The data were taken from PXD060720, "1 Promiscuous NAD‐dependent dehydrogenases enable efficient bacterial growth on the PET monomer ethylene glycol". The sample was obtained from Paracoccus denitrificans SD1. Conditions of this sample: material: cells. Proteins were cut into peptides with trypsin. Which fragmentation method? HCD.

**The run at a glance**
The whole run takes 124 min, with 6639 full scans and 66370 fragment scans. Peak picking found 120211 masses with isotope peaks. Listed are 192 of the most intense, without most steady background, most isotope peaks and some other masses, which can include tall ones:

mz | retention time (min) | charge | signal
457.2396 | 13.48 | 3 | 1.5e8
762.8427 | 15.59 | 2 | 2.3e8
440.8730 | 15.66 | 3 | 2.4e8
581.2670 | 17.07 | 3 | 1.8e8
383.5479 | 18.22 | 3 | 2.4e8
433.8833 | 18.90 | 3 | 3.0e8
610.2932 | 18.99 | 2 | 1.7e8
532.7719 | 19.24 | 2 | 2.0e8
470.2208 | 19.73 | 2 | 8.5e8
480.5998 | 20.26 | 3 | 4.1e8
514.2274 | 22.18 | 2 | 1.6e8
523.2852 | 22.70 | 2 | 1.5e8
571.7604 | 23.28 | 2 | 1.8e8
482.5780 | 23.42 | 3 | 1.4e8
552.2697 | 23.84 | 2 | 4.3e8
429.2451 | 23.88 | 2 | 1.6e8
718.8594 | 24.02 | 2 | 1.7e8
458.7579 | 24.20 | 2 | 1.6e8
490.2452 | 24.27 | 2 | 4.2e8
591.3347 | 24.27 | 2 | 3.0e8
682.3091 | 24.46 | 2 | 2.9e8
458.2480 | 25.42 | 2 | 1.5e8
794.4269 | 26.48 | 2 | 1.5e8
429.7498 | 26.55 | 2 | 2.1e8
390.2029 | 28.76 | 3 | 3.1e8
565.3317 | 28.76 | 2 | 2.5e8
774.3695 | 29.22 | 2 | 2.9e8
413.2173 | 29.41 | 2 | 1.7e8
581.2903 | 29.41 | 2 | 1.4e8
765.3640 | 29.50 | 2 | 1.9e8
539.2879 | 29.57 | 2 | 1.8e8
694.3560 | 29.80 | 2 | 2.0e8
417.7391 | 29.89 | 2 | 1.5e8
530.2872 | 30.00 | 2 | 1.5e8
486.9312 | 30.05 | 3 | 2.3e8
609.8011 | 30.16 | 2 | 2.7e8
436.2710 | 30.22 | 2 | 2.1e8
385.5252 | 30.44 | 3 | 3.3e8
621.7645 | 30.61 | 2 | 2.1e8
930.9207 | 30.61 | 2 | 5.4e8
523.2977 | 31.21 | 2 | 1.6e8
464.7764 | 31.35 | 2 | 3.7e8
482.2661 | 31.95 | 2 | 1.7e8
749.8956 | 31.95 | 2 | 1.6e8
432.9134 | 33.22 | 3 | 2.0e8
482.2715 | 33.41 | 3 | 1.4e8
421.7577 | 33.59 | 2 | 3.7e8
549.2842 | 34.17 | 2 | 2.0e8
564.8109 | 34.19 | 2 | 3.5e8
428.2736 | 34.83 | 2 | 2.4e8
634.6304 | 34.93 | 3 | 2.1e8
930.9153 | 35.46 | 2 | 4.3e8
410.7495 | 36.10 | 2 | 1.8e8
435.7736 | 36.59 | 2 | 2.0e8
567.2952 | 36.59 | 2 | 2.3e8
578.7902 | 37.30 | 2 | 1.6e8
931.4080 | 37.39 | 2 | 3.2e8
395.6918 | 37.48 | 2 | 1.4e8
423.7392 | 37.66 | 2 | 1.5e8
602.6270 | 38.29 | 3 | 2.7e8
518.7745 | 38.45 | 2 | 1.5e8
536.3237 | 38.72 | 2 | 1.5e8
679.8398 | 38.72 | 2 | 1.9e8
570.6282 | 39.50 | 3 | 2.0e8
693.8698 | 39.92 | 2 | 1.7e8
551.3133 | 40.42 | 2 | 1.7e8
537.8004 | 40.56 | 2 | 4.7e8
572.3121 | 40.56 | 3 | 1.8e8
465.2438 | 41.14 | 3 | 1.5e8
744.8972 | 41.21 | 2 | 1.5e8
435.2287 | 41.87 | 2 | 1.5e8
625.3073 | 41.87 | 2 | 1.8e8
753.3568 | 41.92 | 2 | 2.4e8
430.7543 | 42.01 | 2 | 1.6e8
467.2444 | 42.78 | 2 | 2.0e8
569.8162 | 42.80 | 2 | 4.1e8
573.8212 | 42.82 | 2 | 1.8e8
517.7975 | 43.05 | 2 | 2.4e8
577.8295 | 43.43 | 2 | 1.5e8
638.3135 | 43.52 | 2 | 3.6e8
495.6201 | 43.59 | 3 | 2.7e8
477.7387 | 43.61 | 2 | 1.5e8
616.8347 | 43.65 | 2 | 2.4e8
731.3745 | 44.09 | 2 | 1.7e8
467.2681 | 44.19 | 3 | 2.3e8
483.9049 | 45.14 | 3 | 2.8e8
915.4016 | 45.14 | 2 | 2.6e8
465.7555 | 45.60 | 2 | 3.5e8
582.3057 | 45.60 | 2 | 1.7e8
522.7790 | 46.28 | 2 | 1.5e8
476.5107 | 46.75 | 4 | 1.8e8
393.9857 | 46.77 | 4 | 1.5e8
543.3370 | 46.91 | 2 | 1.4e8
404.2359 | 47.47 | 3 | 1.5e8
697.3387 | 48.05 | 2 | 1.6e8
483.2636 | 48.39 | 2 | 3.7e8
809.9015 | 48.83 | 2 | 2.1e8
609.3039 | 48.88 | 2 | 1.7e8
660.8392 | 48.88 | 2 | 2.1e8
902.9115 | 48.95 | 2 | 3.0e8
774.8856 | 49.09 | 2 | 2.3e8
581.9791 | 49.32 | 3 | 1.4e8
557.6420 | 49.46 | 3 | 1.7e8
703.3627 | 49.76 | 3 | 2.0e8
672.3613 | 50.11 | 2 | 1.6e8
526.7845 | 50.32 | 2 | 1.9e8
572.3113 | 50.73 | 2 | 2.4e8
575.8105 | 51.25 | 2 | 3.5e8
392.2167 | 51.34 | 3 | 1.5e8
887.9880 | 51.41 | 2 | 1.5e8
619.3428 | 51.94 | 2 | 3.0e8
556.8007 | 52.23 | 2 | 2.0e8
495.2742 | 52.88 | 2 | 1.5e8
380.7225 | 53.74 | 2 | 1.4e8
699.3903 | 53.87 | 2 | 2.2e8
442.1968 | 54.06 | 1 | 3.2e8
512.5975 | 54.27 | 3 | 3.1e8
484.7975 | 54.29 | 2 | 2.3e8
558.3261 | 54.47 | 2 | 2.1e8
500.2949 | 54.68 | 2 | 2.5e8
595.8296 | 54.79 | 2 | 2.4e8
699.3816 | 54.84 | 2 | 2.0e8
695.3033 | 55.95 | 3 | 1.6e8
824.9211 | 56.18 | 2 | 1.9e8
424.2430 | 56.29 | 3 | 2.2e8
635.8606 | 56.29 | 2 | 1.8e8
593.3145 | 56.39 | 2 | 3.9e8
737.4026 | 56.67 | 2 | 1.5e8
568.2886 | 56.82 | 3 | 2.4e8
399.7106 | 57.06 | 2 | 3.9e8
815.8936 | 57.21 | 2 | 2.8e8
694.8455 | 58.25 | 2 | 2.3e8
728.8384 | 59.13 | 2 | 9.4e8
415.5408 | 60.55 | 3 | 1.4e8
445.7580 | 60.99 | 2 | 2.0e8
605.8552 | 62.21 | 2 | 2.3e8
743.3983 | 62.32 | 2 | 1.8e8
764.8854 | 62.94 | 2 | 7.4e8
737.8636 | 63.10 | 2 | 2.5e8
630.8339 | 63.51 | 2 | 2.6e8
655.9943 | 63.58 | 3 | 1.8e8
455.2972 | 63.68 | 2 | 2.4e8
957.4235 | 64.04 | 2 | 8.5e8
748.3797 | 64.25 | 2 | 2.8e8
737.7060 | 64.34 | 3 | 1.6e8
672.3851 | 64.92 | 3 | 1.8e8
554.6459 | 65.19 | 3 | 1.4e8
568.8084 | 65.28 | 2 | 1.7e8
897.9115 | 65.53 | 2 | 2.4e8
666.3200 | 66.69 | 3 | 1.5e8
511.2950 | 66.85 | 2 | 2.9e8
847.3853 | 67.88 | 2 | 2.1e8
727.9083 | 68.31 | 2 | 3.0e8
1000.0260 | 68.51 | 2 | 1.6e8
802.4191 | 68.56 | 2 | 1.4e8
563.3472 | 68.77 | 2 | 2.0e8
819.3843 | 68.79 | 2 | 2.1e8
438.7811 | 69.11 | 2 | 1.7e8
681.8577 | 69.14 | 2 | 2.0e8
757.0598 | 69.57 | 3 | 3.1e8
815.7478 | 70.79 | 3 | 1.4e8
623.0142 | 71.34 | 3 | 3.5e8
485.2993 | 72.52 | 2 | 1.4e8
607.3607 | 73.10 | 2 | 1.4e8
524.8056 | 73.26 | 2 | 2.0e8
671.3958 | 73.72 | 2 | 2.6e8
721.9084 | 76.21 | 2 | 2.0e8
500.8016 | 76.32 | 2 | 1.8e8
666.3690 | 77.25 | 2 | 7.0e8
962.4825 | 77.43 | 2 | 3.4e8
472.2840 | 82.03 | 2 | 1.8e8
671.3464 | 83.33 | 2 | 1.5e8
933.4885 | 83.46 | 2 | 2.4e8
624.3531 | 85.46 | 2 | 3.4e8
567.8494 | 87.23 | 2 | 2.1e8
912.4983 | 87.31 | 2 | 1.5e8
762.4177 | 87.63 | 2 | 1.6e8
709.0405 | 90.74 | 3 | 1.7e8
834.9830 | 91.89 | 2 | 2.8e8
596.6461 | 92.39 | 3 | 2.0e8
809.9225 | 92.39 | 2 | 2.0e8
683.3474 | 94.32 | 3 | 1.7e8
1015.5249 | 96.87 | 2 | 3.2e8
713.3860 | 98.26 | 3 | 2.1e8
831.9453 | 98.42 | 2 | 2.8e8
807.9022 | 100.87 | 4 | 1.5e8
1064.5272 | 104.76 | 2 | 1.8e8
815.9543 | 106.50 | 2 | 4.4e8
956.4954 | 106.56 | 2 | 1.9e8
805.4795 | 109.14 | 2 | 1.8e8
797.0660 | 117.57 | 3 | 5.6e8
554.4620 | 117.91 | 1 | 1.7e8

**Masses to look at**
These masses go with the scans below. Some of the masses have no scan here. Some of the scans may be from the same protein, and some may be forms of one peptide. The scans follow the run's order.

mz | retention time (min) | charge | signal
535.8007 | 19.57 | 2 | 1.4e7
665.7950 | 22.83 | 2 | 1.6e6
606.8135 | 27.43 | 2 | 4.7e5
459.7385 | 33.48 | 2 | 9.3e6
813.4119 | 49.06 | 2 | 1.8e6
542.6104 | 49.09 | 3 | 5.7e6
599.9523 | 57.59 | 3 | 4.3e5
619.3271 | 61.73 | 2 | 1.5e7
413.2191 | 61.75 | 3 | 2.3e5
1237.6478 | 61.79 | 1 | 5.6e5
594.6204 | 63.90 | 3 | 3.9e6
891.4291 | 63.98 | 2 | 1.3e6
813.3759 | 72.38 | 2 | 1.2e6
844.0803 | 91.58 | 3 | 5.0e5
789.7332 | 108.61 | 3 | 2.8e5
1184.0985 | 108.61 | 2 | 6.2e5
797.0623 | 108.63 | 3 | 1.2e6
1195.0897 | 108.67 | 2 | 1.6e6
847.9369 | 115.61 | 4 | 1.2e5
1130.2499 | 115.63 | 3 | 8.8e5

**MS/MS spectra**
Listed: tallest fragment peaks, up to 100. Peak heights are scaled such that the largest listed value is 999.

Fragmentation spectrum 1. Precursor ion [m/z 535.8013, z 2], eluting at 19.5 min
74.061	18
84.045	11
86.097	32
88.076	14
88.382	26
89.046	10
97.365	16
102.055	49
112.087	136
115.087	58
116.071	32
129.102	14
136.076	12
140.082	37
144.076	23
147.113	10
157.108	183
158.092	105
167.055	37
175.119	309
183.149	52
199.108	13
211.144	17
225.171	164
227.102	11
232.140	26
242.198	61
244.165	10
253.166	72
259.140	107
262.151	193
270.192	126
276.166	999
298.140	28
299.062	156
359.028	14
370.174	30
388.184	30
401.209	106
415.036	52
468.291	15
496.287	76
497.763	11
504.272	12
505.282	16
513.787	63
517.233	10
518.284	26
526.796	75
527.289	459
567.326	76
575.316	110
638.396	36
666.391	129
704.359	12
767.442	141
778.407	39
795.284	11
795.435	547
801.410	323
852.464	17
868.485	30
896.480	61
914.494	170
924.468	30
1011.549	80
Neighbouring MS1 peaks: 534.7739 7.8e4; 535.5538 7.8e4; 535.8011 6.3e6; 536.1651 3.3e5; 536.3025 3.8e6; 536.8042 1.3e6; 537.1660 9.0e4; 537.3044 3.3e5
Assigned peaks: 175.12 (y1) | 276.17 (y2) | 504.27 (y4) | 575.32 (y5) | 704.36 (y6) | 801.41 (y7) | 401.21 (y7++) | 914.49 (y8) | 270.19 (b2) | 496.29 (b4) | 567.33 (b5) | 666.39 (b6) | 795.44 (b7) | 896.48 (b8) | 157.11 (y1-H2O) | 158.09 (y1-NH3) | 259.14 (y2-NH3) | 388.18 (y3-NH3) | 253.17 (b2-NH3) | 778.41 (b7-NH3) | 242.20 (a2) | 468.29 (a4) | 638.40 (a6) | 767.44 (a7) | 868.49 (a8) | 526.80 (precursor-H2O++) | 527.29 (precursor-NH3++) | 183.15 (internal LP-CO) | 199.11 (internal PE-CO) | 211.14 (internal LP) | 227.10 (internal PE) | 298.14 (internal PEA) | 74.06 (imm. T) | 84.05 (imm. E-H2O) | 86.10 (imm. L/I) | 102.06 (imm. E) | 112.09 (imm. R-NH3)
Peptide: RLPEAVETR
Confidence: confident
Not ruled out: -

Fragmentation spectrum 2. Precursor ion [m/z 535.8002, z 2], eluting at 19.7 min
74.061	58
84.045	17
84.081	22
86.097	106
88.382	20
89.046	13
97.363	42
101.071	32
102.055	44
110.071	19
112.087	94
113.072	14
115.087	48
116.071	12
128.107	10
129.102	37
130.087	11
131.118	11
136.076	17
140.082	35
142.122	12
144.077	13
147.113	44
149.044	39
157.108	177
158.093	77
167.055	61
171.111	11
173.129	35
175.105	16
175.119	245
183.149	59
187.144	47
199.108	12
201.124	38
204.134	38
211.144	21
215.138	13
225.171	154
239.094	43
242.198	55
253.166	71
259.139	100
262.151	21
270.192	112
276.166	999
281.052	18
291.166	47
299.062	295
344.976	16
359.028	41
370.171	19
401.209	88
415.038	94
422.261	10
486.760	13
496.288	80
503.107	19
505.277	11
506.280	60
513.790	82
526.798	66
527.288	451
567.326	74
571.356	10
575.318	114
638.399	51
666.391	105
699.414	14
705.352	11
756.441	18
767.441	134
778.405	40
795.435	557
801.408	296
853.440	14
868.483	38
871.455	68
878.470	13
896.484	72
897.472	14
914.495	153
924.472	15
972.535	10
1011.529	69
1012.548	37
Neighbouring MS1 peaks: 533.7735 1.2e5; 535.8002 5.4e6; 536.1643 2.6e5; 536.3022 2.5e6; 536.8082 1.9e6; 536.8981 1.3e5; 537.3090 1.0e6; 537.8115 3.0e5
Same precursor as scan 1 and at about the same time. Shared peaks include that scan's b7, b8, y1, y2, y5, y7, y7++ and y8.
Assigned peaks: 175.12 (y1) | 276.17 (y2) | 575.32 (y5) | 801.41 (y7) | 401.21 (y7++) | 914.50 (y8) | 270.19 (b2) | 496.29 (b4) | 567.33 (b5) | 666.39 (b6) | 795.44 (b7) | 896.48 (b8) | 157.11 (y1-H2O) | 158.09 (y1-NH3) | 259.14 (y2-NH3) | 897.47 (y8-NH3) | 253.17 (b2-NH3) | 778.41 (b7-NH3) | 878.47 (b8-H2O) | 242.20 (a2) | 638.40 (a6) | 767.44 (a7) | 526.80 (precursor-H2O++) | 527.29 (precursor-NH3++) | 171.11 (internal AV) | 183.15 (internal LP-CO) | 211.14 (internal LP) | 74.06 (imm. T) | 84.05 (imm. E-H2O) | 86.10 (imm. L/I) | 102.06 (imm. E) | 112.09 (imm. R-NH3)
Peptide: RLPEAVETR
Confidence: confident
Not ruled out: -

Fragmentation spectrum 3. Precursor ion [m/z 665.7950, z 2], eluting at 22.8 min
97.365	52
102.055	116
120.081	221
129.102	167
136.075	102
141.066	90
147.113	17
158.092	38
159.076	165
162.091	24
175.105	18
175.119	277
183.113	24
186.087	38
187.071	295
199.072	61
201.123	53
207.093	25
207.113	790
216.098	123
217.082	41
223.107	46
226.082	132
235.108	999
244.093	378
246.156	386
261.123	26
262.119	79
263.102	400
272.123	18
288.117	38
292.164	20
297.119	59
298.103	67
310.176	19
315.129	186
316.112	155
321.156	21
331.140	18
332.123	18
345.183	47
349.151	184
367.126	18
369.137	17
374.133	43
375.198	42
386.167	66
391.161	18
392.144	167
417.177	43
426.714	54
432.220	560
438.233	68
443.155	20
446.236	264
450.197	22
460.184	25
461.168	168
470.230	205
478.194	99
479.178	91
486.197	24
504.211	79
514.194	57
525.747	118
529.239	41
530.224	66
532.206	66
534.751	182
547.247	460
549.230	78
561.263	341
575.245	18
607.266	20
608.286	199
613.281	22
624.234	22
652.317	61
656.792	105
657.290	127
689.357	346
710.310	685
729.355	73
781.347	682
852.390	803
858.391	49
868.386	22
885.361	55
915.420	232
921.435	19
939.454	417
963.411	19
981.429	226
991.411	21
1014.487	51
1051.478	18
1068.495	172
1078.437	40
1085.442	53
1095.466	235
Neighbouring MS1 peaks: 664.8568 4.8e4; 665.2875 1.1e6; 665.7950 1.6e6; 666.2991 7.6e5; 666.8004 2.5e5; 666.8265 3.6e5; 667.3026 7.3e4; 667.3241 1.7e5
Assigned peaks: 175.12 (y1) | 246.16 (y2) | 375.20 (y3) | 446.24 (y4) | 561.26 (y5) | 689.36 (y6) | 345.18 (y6++) | 426.71 (y7++) | 939.45 (y8) | 470.23 (y8++) | 1068.50 (y9) | 534.75 (y9++) | 608.29 (y10++) | 263.10 (b2) | 392.14 (b3) | 479.18 (b4) | 885.36 (b7) | 1085.44 (b9) | 158.09 (y1-NH3) | 921.44 (y8-H2O) | 1051.48 (y9-NH3) | 525.75 (y9-H2O++) | 374.13 (b3-H2O) | 461.17 (b4-H2O) | 624.23 (b5-H2O) | 235.11 (a2) | 656.79 (precursor-H2O++) | 657.29 (precursor-NH3++) | 272.12 (internal AEA) | 298.10 (internal DAE-H2O) | 316.11 (internal DAE) | 102.06 (imm. E) | 120.08 (imm. F) | 136.08 (imm. Y)
Peptide: DFESYKDAEAR
Confidence: probable
Not ruled out: -
Further peaks fit a co-eluting peptide: SFNEAAYNGAER, charge 2, m/z 664.80; its peaks: 349.15 (b3) | 432.22 (y4) | 478.19 (b4) | 549.23 (b5)

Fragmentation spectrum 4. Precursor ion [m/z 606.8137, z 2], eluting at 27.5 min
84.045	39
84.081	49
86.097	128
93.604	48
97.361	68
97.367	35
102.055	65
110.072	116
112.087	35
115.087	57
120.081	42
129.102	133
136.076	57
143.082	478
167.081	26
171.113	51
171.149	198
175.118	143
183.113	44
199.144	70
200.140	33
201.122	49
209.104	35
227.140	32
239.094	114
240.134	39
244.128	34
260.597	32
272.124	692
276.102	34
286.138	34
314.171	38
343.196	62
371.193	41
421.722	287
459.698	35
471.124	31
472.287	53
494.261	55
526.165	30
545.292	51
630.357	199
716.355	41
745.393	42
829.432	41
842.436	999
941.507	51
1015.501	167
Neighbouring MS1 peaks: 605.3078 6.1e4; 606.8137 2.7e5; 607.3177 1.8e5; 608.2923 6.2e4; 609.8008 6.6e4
Assigned peaks: 175.12 (y1) | 472.29 (y4) | 630.36 (y6) | 745.39 (y7) | 842.44 (y8) | 421.72 (y8++) | 941.51 (y9) | 143.08 (b2) | 272.12 (b3) | 371.19 (b4) | 115.09 (a2) | 244.13 (a3) | 343.20 (a4) | 183.11 (internal IS-H2O) | 201.12 (internal IS) | 84.05 (imm. E-H2O) | 86.10 (imm. L/I) | 102.06 (imm. E) | 112.09 (imm. R-NH3)
Peptide: AAEVPDSAPISR
Confidence: confident
Not ruled out: -

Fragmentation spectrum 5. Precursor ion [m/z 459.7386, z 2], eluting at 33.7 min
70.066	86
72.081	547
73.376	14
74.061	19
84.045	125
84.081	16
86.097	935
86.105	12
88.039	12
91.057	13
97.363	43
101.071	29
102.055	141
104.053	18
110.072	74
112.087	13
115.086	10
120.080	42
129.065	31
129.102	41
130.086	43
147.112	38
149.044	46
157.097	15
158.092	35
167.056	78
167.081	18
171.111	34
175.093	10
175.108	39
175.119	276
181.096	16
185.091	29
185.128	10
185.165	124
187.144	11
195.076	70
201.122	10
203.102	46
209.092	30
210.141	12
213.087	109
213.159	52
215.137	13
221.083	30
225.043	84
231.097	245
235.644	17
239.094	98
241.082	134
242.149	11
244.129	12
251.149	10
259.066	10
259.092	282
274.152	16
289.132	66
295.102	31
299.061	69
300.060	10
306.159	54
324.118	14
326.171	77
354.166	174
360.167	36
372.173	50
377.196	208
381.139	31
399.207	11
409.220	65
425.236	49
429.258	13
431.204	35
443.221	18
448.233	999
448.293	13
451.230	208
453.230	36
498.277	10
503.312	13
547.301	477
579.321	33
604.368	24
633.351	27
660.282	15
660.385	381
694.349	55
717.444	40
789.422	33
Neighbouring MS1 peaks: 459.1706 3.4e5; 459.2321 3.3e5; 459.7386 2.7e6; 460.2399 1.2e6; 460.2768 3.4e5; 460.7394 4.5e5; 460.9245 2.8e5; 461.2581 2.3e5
Assigned peaks: 175.12 (y1) | 306.16 (y2) | 377.20 (y3) | 448.23 (y4) | 547.30 (y5) | 274.15 (y5++) | 660.39 (y6) | 789.42 (y7) | 259.09 (b2) | 372.17 (b3) | 158.09 (y1-NH3) | 289.13 (y2-NH3) | 360.17 (y3-NH3) | 431.20 (y4-NH3) | 241.08 (b2-H2O) | 354.17 (b3-H2O) | 453.23 (b4-H2O) | 102.06 (a1) | 231.10 (a2) | 451.23 (precursor-NH3++) | 171.11 (internal VA) | 185.17 (internal LV-CO) | 213.16 (internal LV) | 242.15 (internal VAA) | 72.08 (imm. V) | 84.05 (imm. E-H2O) | 86.10 (imm. L/I) | 104.05 (imm. M) | 112.09 (imm. R-NH3)
Peptide: EELVAAMR
Confidence: confident
Not ruled out: -

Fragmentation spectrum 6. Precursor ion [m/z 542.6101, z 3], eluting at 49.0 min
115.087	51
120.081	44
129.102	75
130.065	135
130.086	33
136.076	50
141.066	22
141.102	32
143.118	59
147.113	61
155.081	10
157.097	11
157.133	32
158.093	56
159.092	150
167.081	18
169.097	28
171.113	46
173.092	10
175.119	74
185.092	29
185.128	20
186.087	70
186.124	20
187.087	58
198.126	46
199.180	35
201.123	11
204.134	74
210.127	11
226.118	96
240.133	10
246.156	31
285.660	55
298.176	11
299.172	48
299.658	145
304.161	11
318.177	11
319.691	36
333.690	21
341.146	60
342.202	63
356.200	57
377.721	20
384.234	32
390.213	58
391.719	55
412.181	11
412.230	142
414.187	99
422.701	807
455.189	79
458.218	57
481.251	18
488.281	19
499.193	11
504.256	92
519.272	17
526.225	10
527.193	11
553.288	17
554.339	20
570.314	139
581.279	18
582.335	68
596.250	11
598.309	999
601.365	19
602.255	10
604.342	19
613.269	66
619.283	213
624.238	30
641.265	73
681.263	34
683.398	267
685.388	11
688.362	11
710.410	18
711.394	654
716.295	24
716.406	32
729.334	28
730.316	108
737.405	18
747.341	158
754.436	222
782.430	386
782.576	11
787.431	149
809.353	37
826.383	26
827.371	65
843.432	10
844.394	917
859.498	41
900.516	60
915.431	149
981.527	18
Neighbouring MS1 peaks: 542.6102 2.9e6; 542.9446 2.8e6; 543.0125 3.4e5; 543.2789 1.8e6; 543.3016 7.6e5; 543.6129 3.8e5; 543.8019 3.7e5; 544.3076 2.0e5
Assigned peaks: 147.11 (y1) | 204.13 (y2) | 390.21 (y3) | 504.26 (y4) | 619.28 (y5) | 747.34 (y6) | 844.39 (y7) | 422.70 (y7++) | 915.43 (y8) | 458.22 (y8++) | 412.23 (b4) | 598.31 (b5) | 299.66 (b5++) | 711.39 (b6) | 356.20 (b6++) | 782.43 (b7) | 391.72 (b7++) | 129.10 (y1-H2O) | 130.09 (y1-NH3) | 186.12 (y2-H2O) | 602.26 (y5-NH3) | 729.33 (y6-H2O) | 730.32 (y6-NH3) | 826.38 (y7-H2O) | 827.37 (y7-NH3) | 414.19 (y7-NH3++) | 581.28 (b5-NH3) | 384.23 (a4) | 570.31 (a5) | 683.40 (a6) | 754.44 (a7) | 141.10 (internal AP-CO) | 157.10 (internal PS-CO) | 157.13 (internal IA-CO) | 167.08 (internal PS-H2O) | 169.10 (internal AP) | 185.09 (internal PS) | 185.13 (internal IA) | 198.13 (internal PQ-CO) | 226.12 (internal PQ) | 341.15 (internal PQD) | 412.18 (internal APQD) | 455.19 (internal PQDN) | 641.27 (internal PQDNW) | 159.09 (imm. W)
Peptide: RPSAWIAPQDNWGK
Confidence: confident
Not ruled out: -

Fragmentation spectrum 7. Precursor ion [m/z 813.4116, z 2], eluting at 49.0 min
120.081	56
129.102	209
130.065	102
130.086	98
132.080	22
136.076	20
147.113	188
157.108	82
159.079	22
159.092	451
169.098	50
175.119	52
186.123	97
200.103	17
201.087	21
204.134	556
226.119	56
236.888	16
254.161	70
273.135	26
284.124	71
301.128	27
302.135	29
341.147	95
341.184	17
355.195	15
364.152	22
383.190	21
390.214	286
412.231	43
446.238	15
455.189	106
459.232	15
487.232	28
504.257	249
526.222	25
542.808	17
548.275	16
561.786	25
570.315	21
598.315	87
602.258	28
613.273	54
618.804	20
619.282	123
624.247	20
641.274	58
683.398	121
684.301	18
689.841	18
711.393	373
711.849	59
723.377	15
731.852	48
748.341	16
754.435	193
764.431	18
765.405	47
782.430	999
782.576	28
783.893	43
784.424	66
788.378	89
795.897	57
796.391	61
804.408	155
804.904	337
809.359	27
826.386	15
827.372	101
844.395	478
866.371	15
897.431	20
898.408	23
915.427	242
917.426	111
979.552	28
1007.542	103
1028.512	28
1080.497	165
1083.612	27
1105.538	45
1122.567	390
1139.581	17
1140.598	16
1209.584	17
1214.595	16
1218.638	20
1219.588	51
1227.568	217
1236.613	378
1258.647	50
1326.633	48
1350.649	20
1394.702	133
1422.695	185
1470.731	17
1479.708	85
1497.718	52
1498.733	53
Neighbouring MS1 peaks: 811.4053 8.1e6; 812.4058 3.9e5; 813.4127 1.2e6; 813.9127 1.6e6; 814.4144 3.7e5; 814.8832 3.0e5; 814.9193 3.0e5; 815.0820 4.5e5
Same neutral mass as scan 6, at another charge and at about the same time. The peaks in common include that scan's b7, y1, y2, y3, y4, y5, y7 and y8.
Assigned peaks: 147.11 (y1) | 204.13 (y2) | 390.21 (y3) | 504.26 (y4) | 619.28 (y5) | 844.40 (y7) | 915.43 (y8) | 1028.51 (y9) | 1214.60 (y10) | 254.16 (b2) | 412.23 (b4) | 598.32 (b5) | 711.39 (b6) | 782.43 (b7) | 1007.54 (b9) | 1122.57 (b10) | 561.79 (b10++) | 1236.61 (b11) | 618.80 (b11++) | 1422.70 (b12) | 711.85 (b12++) | 1479.71 (b13) | 129.10 (y1-H2O) | 130.09 (y1-NH3) | 186.12 (y2-H2O) | 487.23 (y4-NH3) | 602.26 (y5-NH3) | 826.39 (y7-H2O) | 827.37 (y7-NH3) | 897.43 (y8-H2O) | 898.41 (y8-NH3) | 765.41 (b7-NH3) | 1105.54 (b10-NH3) | 1219.59 (b11-NH3) | 731.85 (b13-NH3++) | 570.32 (a5) | 683.40 (a6) | 754.44 (a7) | 979.55 (a9) | 1394.70 (a12) | 804.41 (precursor-H2O++) | 804.90 (precursor-NH3++) | 169.10 (internal AP) | 226.12 (internal PQ) | 273.14 (internal NW-CO) | 301.13 (internal NW) | 341.15 (internal PQD) | 455.19 (internal PQDN) | 159.09 (imm. W)
Peptide: RPSAWIAPQDNWGK
Confidence: confident
Not ruled out: -

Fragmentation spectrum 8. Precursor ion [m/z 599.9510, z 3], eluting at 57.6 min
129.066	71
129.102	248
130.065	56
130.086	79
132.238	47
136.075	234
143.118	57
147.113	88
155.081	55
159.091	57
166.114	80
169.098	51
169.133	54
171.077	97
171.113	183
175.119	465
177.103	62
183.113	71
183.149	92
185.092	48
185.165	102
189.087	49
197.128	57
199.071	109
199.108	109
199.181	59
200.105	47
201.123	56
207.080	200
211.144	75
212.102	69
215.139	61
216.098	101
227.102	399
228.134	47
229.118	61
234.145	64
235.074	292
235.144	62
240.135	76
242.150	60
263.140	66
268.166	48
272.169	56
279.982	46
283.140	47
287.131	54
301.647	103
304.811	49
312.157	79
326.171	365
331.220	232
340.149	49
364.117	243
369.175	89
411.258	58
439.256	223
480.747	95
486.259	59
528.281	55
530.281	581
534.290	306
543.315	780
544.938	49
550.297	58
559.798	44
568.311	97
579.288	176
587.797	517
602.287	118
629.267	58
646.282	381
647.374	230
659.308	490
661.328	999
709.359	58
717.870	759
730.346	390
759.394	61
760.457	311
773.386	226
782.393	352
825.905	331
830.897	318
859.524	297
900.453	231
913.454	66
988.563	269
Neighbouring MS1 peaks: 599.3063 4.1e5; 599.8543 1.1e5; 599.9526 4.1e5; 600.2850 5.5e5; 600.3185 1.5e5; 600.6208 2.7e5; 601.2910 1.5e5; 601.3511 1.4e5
Assigned peaks: 175.12 (y1) | 331.22 (y2) | 166.11 (y2++) | 480.75 (y8++) | 530.28 (y9++) | 587.80 (y10++) | 661.33 (y11++) | 717.87 (y12++) | 782.39 (y13++) | 825.91 (y14++) | 235.07 (b2) | 364.12 (b3) | 709.36 (y12-NH3++) | 773.39 (y13-H2O++) | 171.08 (b2-CH4SO) | 207.08 (a2)
Peptide: M[+15.9949]SELFDVSLNAEDRR
Confidence: confident
Not ruled out: -

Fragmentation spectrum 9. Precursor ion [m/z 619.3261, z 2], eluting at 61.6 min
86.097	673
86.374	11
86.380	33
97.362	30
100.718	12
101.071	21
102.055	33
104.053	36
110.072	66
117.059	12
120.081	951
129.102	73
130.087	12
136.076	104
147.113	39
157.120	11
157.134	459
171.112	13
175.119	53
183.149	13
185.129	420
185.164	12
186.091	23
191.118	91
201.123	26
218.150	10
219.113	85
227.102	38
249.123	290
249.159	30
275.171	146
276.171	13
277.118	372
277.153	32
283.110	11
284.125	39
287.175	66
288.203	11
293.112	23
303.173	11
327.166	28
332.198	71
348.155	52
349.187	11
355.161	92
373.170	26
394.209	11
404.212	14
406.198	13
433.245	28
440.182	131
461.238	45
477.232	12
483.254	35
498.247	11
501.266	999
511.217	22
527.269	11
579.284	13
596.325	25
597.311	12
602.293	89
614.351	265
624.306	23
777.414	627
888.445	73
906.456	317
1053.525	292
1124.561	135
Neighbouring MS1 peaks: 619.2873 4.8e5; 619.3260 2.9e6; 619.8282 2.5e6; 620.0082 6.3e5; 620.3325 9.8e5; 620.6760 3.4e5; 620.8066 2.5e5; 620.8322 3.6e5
Assigned peaks: 147.11 (y1) | 218.15 (y2) | 275.17 (y3) | 404.21 (y4) | 501.27 (y5) | 614.35 (y6) | 777.41 (y7) | 906.46 (y8) | 1053.53 (y9) | 527.27 (y9++) | 1124.56 (y10) | 185.13 (b2) | 332.20 (b3) | 461.24 (b4) | 624.31 (b5) | 129.10 (y1-H2O) | 130.09 (y1-NH3) | 201.12 (y2-NH3) | 483.25 (y5-H2O) | 888.45 (y8-H2O) | 157.13 (a2) | 433.25 (a4) | 191.12 (internal AF-CO) | 219.11 (internal AF) | 227.10 (internal PE) | 249.12 (internal FE-CO) | 249.16 (internal YL-CO) | 277.12 (internal FE) | 277.15 (internal YL) | 284.13 (internal PEG) | 293.11 (internal EY) | 348.16 (internal AFE) | 355.16 (internal PEGA) | 406.20 (internal EYL) | 440.18 (internal FEY) | 511.22 (internal AFEY) | 86.10 (imm. L/I) | 102.06 (imm. E) | 120.08 (imm. F) | 136.08 (imm. Y)
Peptide: LAFEYLPEGAK
Confidence: confident
Not ruled out: -

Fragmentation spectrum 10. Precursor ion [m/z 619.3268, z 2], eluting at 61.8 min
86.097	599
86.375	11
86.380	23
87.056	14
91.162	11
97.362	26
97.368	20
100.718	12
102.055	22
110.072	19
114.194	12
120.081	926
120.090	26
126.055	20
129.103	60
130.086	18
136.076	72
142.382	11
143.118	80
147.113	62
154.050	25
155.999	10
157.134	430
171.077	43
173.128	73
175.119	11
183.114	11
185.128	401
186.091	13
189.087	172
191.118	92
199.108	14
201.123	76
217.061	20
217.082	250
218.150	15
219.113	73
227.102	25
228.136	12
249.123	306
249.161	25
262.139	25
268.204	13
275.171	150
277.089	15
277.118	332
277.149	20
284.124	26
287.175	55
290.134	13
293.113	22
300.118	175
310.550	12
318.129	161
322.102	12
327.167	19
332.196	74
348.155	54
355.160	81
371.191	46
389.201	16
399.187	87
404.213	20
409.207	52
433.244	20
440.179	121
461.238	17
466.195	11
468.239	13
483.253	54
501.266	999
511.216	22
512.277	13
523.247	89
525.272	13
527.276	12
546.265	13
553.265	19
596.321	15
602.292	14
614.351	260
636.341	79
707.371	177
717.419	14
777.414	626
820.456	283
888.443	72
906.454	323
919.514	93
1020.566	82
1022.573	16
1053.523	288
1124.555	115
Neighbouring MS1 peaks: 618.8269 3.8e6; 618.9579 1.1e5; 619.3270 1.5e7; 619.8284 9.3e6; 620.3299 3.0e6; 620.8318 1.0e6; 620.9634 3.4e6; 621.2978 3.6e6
The same precursor as scan 9 and at about the same time. Shared peaks include scan 9's y3, y4, y5, y6, y7, y8, y9 and y10.
Assigned peaks: 147.11 (y1) | 218.15 (y2) | 275.17 (y3) | 404.21 (y4) | 501.27 (y5) | 614.35 (y6) | 777.41 (y7) | 906.45 (y8) | 1053.52 (y9) | 1124.56 (y10) | 185.13 (b2) | 332.20 (b3) | 461.24 (b4) | 129.10 (y1-H2O) | 130.09 (y1-NH3) | 201.12 (y2-NH3) | 483.25 (y5-H2O) | 888.44 (y8-H2O) | 157.13 (a2) | 433.24 (a4) | 191.12 (internal AF-CO) | 199.11 (internal PE-CO) | 219.11 (internal AF) | 227.10 (internal PE) | 249.12 (internal FE-CO) | 277.12 (internal FE) | 284.12 (internal PEG) | 293.11 (internal EY) | 348.16 (internal AFE) | 355.16 (internal PEGA) | 440.18 (internal FEY) | 511.22 (internal AFEY) | 553.27 (internal FEYL) | 86.10 (imm. L/I) | 102.06 (imm. E) | 120.08 (imm. F) | 136.08 (imm. Y)
Peptide: LAFEYLPEGAK
Confidence: confident
Not ruled out: -

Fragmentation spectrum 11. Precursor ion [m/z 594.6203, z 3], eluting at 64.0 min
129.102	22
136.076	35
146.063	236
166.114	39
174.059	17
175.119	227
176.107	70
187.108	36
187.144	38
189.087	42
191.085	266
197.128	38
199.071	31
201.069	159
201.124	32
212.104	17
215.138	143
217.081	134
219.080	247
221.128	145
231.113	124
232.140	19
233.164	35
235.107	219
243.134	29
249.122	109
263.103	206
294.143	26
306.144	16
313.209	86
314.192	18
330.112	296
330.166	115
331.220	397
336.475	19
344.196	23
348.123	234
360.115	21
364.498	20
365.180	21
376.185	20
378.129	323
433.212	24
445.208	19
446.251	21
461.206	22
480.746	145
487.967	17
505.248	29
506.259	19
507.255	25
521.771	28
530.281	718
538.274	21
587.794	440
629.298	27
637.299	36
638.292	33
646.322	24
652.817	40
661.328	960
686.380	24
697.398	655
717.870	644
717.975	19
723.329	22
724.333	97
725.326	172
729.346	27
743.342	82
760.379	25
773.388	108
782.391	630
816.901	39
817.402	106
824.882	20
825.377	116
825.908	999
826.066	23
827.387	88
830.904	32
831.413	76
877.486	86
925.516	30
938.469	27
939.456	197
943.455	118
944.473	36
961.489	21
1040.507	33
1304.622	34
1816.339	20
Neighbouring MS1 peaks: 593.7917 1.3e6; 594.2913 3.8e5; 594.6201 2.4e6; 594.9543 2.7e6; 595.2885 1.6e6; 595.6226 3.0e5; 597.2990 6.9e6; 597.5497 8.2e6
Against scan 8, the neutral mass is about 15.99 Da lighter. The peaks in common include scan 8's y2++, y8++, y9++, y10++, y11++, y12++, y13++ and y14++. Moved by the same mass: scan 8's b2 to 219.08, b3 to 348.12.
Assigned peaks: 175.12 (y1) | 331.22 (y2) | 166.11 (y2++) | 446.25 (y3) | 646.32 (y5) | 480.75 (y8++) | 530.28 (y9++) | 587.79 (y10++) | 661.33 (y11++) | 717.87 (y12++) | 782.39 (y13++) | 825.91 (y14++) | 219.08 (b2) | 348.12 (b3) | 461.21 (b4) | 313.21 (y2-H2O) | 314.19 (y2-NH3) | 629.30 (y5-NH3) | 743.34 (y6-NH3) | 943.46 (y8-NH3) | 521.77 (y9-NH3++) | 1304.62 (y11-NH3) | 652.82 (y11-NH3++) | 773.39 (y13-H2O++) | 816.90 (y14-H2O++) | 817.40 (y14-NH3++) | 201.07 (b2-H2O) | 330.11 (b3-H2O) | 191.09 (a2) | 433.21 (a4) | 187.11 (internal VS) | 189.09 (internal SE-CO) | 199.07 (internal SE-H2O) | 201.12 (internal SL) | 215.14 (internal EL-CO) | 217.08 (internal SE) | 235.11 (internal FD-CO) | 243.13 (internal EL) | 263.10 (internal FD) | 330.17 (internal SEL) | 376.19 (internal LFD)
Peptide: MSELFDVSLNAEDRR
Confidence: confident
Not ruled out: -

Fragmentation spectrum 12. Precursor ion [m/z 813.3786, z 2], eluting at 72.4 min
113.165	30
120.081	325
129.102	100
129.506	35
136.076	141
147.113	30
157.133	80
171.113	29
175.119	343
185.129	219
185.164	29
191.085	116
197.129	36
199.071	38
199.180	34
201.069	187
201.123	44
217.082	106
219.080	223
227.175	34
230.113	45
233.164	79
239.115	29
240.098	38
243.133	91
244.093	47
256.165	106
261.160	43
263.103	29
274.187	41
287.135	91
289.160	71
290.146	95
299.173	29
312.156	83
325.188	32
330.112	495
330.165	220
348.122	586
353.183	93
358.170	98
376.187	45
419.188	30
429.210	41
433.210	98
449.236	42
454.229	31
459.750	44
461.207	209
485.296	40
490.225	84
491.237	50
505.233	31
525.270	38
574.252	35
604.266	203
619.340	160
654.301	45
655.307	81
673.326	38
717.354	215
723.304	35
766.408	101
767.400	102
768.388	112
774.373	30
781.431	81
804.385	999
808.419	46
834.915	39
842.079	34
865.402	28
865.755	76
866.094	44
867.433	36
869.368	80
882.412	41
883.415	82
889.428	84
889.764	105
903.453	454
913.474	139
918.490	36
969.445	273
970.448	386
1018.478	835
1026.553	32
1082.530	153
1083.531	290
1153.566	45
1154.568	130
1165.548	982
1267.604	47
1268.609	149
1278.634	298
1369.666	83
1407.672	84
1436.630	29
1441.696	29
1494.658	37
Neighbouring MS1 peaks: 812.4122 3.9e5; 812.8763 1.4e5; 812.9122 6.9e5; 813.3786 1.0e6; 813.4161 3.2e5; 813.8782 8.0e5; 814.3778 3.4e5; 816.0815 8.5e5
Relative to scan 11, the neutral mass is about 156.10 Da lighter. Recurring here: that scan's b2, b3, b4 and y1. Moved by the same mass: that scan's y3 to 290.15 (y2 here), y5 to 490.23 (y4 here).
Assigned peaks: 175.12 (y1) | 290.15 (y2) | 419.19 (y3) | 490.23 (y4) | 604.27 (y5) | 717.35 (y6) | 804.39 (y7) | 903.45 (y8) | 1018.48 (y9) | 1165.55 (y10) | 1278.63 (y11) | 1407.67 (y12) | 219.08 (b2) | 348.12 (b3) | 461.21 (b4) | 723.30 (b6) | 201.07 (b2-H2O) | 330.11 (b3-H2O) | 191.09 (a2) | 433.21 (a4) | 199.07 (internal SE-H2O) | 201.12 (internal SL) | 217.08 (internal SE) | 233.16 (internal LF-CO) | 243.13 (internal EL) | 261.16 (internal LF) | 263.10 (internal FD) | 299.17 (internal LNA) | 312.16 (internal SEL-H2O) | 330.17 (internal SEL) | 376.19 (internal LFD) | 505.23 (internal ELFD) | 120.08 (imm. F)
Peptide: MSELFDVSLNAEDR
Confidence: confident
Not ruled out: -

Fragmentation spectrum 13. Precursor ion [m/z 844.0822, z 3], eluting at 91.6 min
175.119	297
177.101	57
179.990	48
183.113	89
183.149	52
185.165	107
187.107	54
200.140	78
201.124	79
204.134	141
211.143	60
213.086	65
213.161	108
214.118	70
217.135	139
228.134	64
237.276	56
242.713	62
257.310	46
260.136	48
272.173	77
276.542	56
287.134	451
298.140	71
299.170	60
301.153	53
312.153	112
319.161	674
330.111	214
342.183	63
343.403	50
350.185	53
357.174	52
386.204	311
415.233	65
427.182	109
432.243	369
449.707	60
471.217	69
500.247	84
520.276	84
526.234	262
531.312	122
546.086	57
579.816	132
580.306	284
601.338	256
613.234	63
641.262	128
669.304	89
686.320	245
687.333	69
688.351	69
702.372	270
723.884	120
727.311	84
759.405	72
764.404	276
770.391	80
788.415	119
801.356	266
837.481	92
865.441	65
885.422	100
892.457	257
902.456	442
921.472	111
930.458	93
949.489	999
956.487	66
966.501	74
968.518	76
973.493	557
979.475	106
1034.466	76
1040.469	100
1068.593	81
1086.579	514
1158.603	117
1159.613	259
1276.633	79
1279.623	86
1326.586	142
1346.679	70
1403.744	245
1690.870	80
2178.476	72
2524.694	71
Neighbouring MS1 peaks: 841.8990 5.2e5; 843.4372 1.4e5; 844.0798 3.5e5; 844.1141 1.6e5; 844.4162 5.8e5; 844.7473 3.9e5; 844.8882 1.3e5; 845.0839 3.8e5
Assigned peaks: none
Peptide: unknown

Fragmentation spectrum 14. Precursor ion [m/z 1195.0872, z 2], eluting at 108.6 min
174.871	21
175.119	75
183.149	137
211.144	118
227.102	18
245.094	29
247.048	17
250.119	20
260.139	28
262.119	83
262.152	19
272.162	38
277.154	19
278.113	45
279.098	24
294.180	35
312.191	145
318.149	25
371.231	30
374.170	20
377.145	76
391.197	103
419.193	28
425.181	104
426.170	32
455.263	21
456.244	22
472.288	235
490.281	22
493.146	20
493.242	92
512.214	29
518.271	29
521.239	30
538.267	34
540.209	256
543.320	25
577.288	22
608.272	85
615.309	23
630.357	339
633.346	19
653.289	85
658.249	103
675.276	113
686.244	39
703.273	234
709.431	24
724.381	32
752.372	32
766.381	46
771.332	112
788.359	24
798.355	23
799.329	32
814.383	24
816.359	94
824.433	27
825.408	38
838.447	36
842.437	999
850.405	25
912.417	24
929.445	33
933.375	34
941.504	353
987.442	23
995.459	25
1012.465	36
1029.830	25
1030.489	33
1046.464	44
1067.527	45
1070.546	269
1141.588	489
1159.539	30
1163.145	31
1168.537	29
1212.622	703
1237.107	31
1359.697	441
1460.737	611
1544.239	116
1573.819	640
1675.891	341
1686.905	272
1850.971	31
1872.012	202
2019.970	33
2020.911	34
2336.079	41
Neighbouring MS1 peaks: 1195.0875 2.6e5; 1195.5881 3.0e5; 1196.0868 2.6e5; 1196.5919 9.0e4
Compared with scan 4, the neutral mass is about 1176.55 Da heavier. Recurring here: that scan's y1, y4, y6, y8 and y9.
Assigned peaks: 175.12 (y1) | 262.15 (y2) | 472.29 (y4) | 543.32 (y5) | 630.36 (y6) | 842.44 (y8) | 941.50 (y9) | 1070.55 (y10) | 1141.59 (y11) | 1212.62 (y12) | 1359.70 (y13) | 1460.74 (y14) | 1573.82 (y15) | 1686.91 (y16) | 279.10 (b2) | 426.17 (b3) | 540.21 (b4) | 703.27 (b5) | 816.36 (b6) | 929.45 (b7) | 1030.49 (b8) | 455.26 (y4-NH3) | 824.43 (y8-H2O) | 825.41 (y8-NH3) | 686.24 (b5-NH3) | 799.33 (b6-NH3) | 912.42 (b7-NH3) | 1159.54 (b9-H2O) | 512.21 (a4) | 675.28 (a5) | 788.36 (a6) | 183.15 (internal PI-CO) | 211.14 (internal PI) | 250.12 (internal NY-CO) | 262.12 (internal FN) | 277.15 (internal YI) | 278.11 (internal NY) | 377.15 (internal DFN) | 391.20 (internal NYI) | 419.19 (internal FAAE) | 425.18 (internal FNY) | 538.27 (internal FNYI)
Peptide: YDFNYILTFAAEVPDSAPISR
Confidence: confident
Not ruled out: -

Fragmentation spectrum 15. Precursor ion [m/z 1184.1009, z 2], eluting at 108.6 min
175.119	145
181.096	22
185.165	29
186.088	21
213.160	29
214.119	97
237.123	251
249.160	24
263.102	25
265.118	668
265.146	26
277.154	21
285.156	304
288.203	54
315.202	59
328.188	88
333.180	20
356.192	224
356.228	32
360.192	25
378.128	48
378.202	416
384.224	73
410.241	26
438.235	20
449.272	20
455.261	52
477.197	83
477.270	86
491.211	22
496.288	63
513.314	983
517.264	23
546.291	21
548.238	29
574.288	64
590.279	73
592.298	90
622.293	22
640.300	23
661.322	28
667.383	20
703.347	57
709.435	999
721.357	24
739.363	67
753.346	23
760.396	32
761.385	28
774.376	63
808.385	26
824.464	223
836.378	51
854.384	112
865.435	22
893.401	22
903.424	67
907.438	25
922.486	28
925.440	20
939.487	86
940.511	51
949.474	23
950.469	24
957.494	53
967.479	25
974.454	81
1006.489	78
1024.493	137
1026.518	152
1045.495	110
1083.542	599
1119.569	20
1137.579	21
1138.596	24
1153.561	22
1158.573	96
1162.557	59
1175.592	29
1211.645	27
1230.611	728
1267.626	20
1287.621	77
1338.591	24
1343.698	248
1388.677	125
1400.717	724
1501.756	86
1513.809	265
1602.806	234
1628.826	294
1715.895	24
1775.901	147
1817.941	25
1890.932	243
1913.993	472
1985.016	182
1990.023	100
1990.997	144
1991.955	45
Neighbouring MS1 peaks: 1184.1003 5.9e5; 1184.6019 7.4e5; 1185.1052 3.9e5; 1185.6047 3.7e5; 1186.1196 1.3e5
Assigned peaks: 175.12 (y1) | 288.20 (y2) | 513.31 (y4) | 709.44 (y6) | 824.46 (y7) | 939.49 (y8) | 1026.52 (y9) | 1083.54 (y10) | 1230.61 (y11) | 1343.70 (y12) | 1400.72 (y13) | 1513.81 (y14) | 1628.83 (y15) | 1775.90 (y16) | 1890.93 (y17) | 265.12 (b2) | 378.20 (b3) | 477.27 (b4) | 592.30 (b5) | 739.36 (b6) | 854.38 (b7) | 967.48 (b8) | 1024.49 (b9) | 1137.58 (b10) | 496.29 (y4-NH3) | 360.19 (b3-H2O) | 574.29 (b5-H2O) | 721.36 (b6-H2O) | 836.38 (b7-H2O) | 949.47 (b8-H2O) | 1006.49 (b9-H2O) | 1119.57 (b10-H2O) | 237.12 (a2) | 449.27 (a4) | 1175.59 (precursor-NH3++) | 185.17 (internal IV-CO) | 213.16 (internal IV) | 249.16 (internal YI-CO) | 263.10 (internal DF) | 277.15 (internal YI) | 328.19 (internal IVD) | 378.13 (internal DFD) | 477.20 (internal VDFD) | 491.21 (internal DFDL)
Peptide: TYIVDFDLGLFGSDDPVPQLR
Confidence: confident
Not ruled out: -

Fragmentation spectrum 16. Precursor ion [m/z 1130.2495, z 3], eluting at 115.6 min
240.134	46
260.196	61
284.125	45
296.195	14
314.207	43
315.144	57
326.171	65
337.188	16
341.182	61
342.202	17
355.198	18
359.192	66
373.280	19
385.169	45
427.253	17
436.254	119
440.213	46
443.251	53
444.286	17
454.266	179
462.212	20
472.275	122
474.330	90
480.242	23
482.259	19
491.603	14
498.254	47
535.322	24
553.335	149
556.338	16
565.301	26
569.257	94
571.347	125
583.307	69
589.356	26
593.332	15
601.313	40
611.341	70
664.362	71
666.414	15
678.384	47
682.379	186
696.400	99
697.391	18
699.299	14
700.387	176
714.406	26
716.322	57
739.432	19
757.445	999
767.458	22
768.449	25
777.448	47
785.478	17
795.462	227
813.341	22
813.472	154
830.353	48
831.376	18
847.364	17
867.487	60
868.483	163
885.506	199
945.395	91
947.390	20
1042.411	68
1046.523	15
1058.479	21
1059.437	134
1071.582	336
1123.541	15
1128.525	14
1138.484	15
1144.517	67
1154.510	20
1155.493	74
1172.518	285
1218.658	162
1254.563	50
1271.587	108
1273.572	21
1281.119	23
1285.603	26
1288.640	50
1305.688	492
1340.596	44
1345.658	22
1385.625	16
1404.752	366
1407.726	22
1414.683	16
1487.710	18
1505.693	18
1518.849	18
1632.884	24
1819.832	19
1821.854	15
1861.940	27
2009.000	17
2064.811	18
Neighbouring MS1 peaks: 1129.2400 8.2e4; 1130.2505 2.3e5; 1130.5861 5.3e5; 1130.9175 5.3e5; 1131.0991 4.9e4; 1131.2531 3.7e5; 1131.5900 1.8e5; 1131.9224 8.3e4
Assigned peaks: 260.20 (y2) | 373.28 (y3) | 474.33 (y4) | 589.36 (y5) | 757.45 (y7) | 885.51 (y8) | 443.25 (y8++) | 1071.58 (y9) | 1218.66 (y10) | 1305.69 (y11) | 1404.75 (y12) | 1288.64 (y22++) | 359.19 (b4) | 472.28 (b5) | 571.35 (b6) | 700.39 (b7) | 813.47 (b8) | 739.43 (y7-H2O) | 867.49 (y8-H2O) | 868.48 (y8-NH3) | 601.31 (y10-NH3++) | 240.13 (b3-H2O) | 341.18 (b4-H2O) | 454.27 (b5-H2O) | 553.34 (b6-H2O) | 682.38 (b7-H2O) | 795.46 (b8-H2O) | 785.48 (a8) | 284.13 (internal PAD) | 296.20 (internal VTL-H2O) | 314.21 (internal VTL) | 315.14 (internal WQ) | 326.17 (internal PVE) | 342.20 (internal LVE) | 385.17 (internal PADT) | 440.21 (internal PVEN) | 462.21 (internal FWQ) | 498.25 (internal PADTL) | 569.26 (internal PVENE) | 611.34 (internal PADTLL) | 716.32 (internal PVENEF)
Peptide: GTVTLVEIPVENEFNDNIVSFWQPADTLLK
Confidence: confident
Not ruled out: -

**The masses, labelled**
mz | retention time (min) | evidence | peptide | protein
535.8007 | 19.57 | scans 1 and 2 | RLPEAVETR | Glyoxylate reductase (A1B3E0)
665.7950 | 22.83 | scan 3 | DFESYKDAEAR | Glucans biosynthesis protein G (A1B1M5)
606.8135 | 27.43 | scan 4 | AAEVPDSAPISR | Glucans biosynthesis protein G (A1B1M5)
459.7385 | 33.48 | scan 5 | EELVAAMR | Glyoxylate reductase (A1B3E0)
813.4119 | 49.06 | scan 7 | RPSAWIAPQDNWGK | Glucans biosynthesis protein G (A1B1M5)
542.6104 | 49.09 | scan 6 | RPSAWIAPQDNWGK | Glucans biosynthesis protein G (A1B1M5)
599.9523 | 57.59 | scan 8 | M[+15.9949]SELFDVSLNAEDRR | Glyoxylate reductase (A1B3E0)
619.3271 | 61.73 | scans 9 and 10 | LAFEYLPEGAK | Glucans biosynthesis protein G (A1B1M5)
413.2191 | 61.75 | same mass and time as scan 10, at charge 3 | LAFEYLPEGAK | Glucans biosynthesis protein G (A1B1M5)
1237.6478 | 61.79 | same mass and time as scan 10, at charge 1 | LAFEYLPEGAK | Glucans biosynthesis protein G (A1B1M5)
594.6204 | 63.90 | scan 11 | MSELFDVSLNAEDRR | Glyoxylate reductase (A1B3E0)
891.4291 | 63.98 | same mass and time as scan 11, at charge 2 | MSELFDVSLNAEDRR | Glyoxylate reductase (A1B3E0)
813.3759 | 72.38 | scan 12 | MSELFDVSLNAEDR | Glyoxylate reductase (A1B3E0)
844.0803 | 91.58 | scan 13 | unlabelled | -
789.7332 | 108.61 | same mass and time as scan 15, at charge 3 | TYIVDFDLGLFGSDDPVPQLR | Glucans biosynthesis protein G (A1B1M5)
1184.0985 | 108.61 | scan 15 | TYIVDFDLGLFGSDDPVPQLR | Glucans biosynthesis protein G (A1B1M5)
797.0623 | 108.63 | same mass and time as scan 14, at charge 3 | YDFNYILTFAAEVPDSAPISR | Glucans biosynthesis protein G (A1B1M5)
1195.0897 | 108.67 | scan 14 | YDFNYILTFAAEVPDSAPISR | Glucans biosynthesis protein G (A1B1M5)
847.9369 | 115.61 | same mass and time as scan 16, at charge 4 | GTVTLVEIPVENEFNDNIVSFWQPADTLLK | Glucans biosynthesis protein G (A1B1M5)
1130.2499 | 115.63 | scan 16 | GTVTLVEIPVENEFNDNIVSFWQPADTLLK | Glucans biosynthesis protein G (A1B1M5)

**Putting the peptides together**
- Scans 1, 2, 5, 8, 11 and 12: 4 peptides of Glyoxylate reductase (Pden_1941, A1B3E0). These scans cover residues 21-44 and 48-55 of its 336 residues.
- Scans 3, 4, 6, 7, 9, 10, 14, 15 and 16: 7 peptides of Glucans biosynthesis protein G (Pden_1314, A1B1M5). These scans cover residues 356-366, 370-413, 417-437, 454-474 and 496-506 of its 532 residues.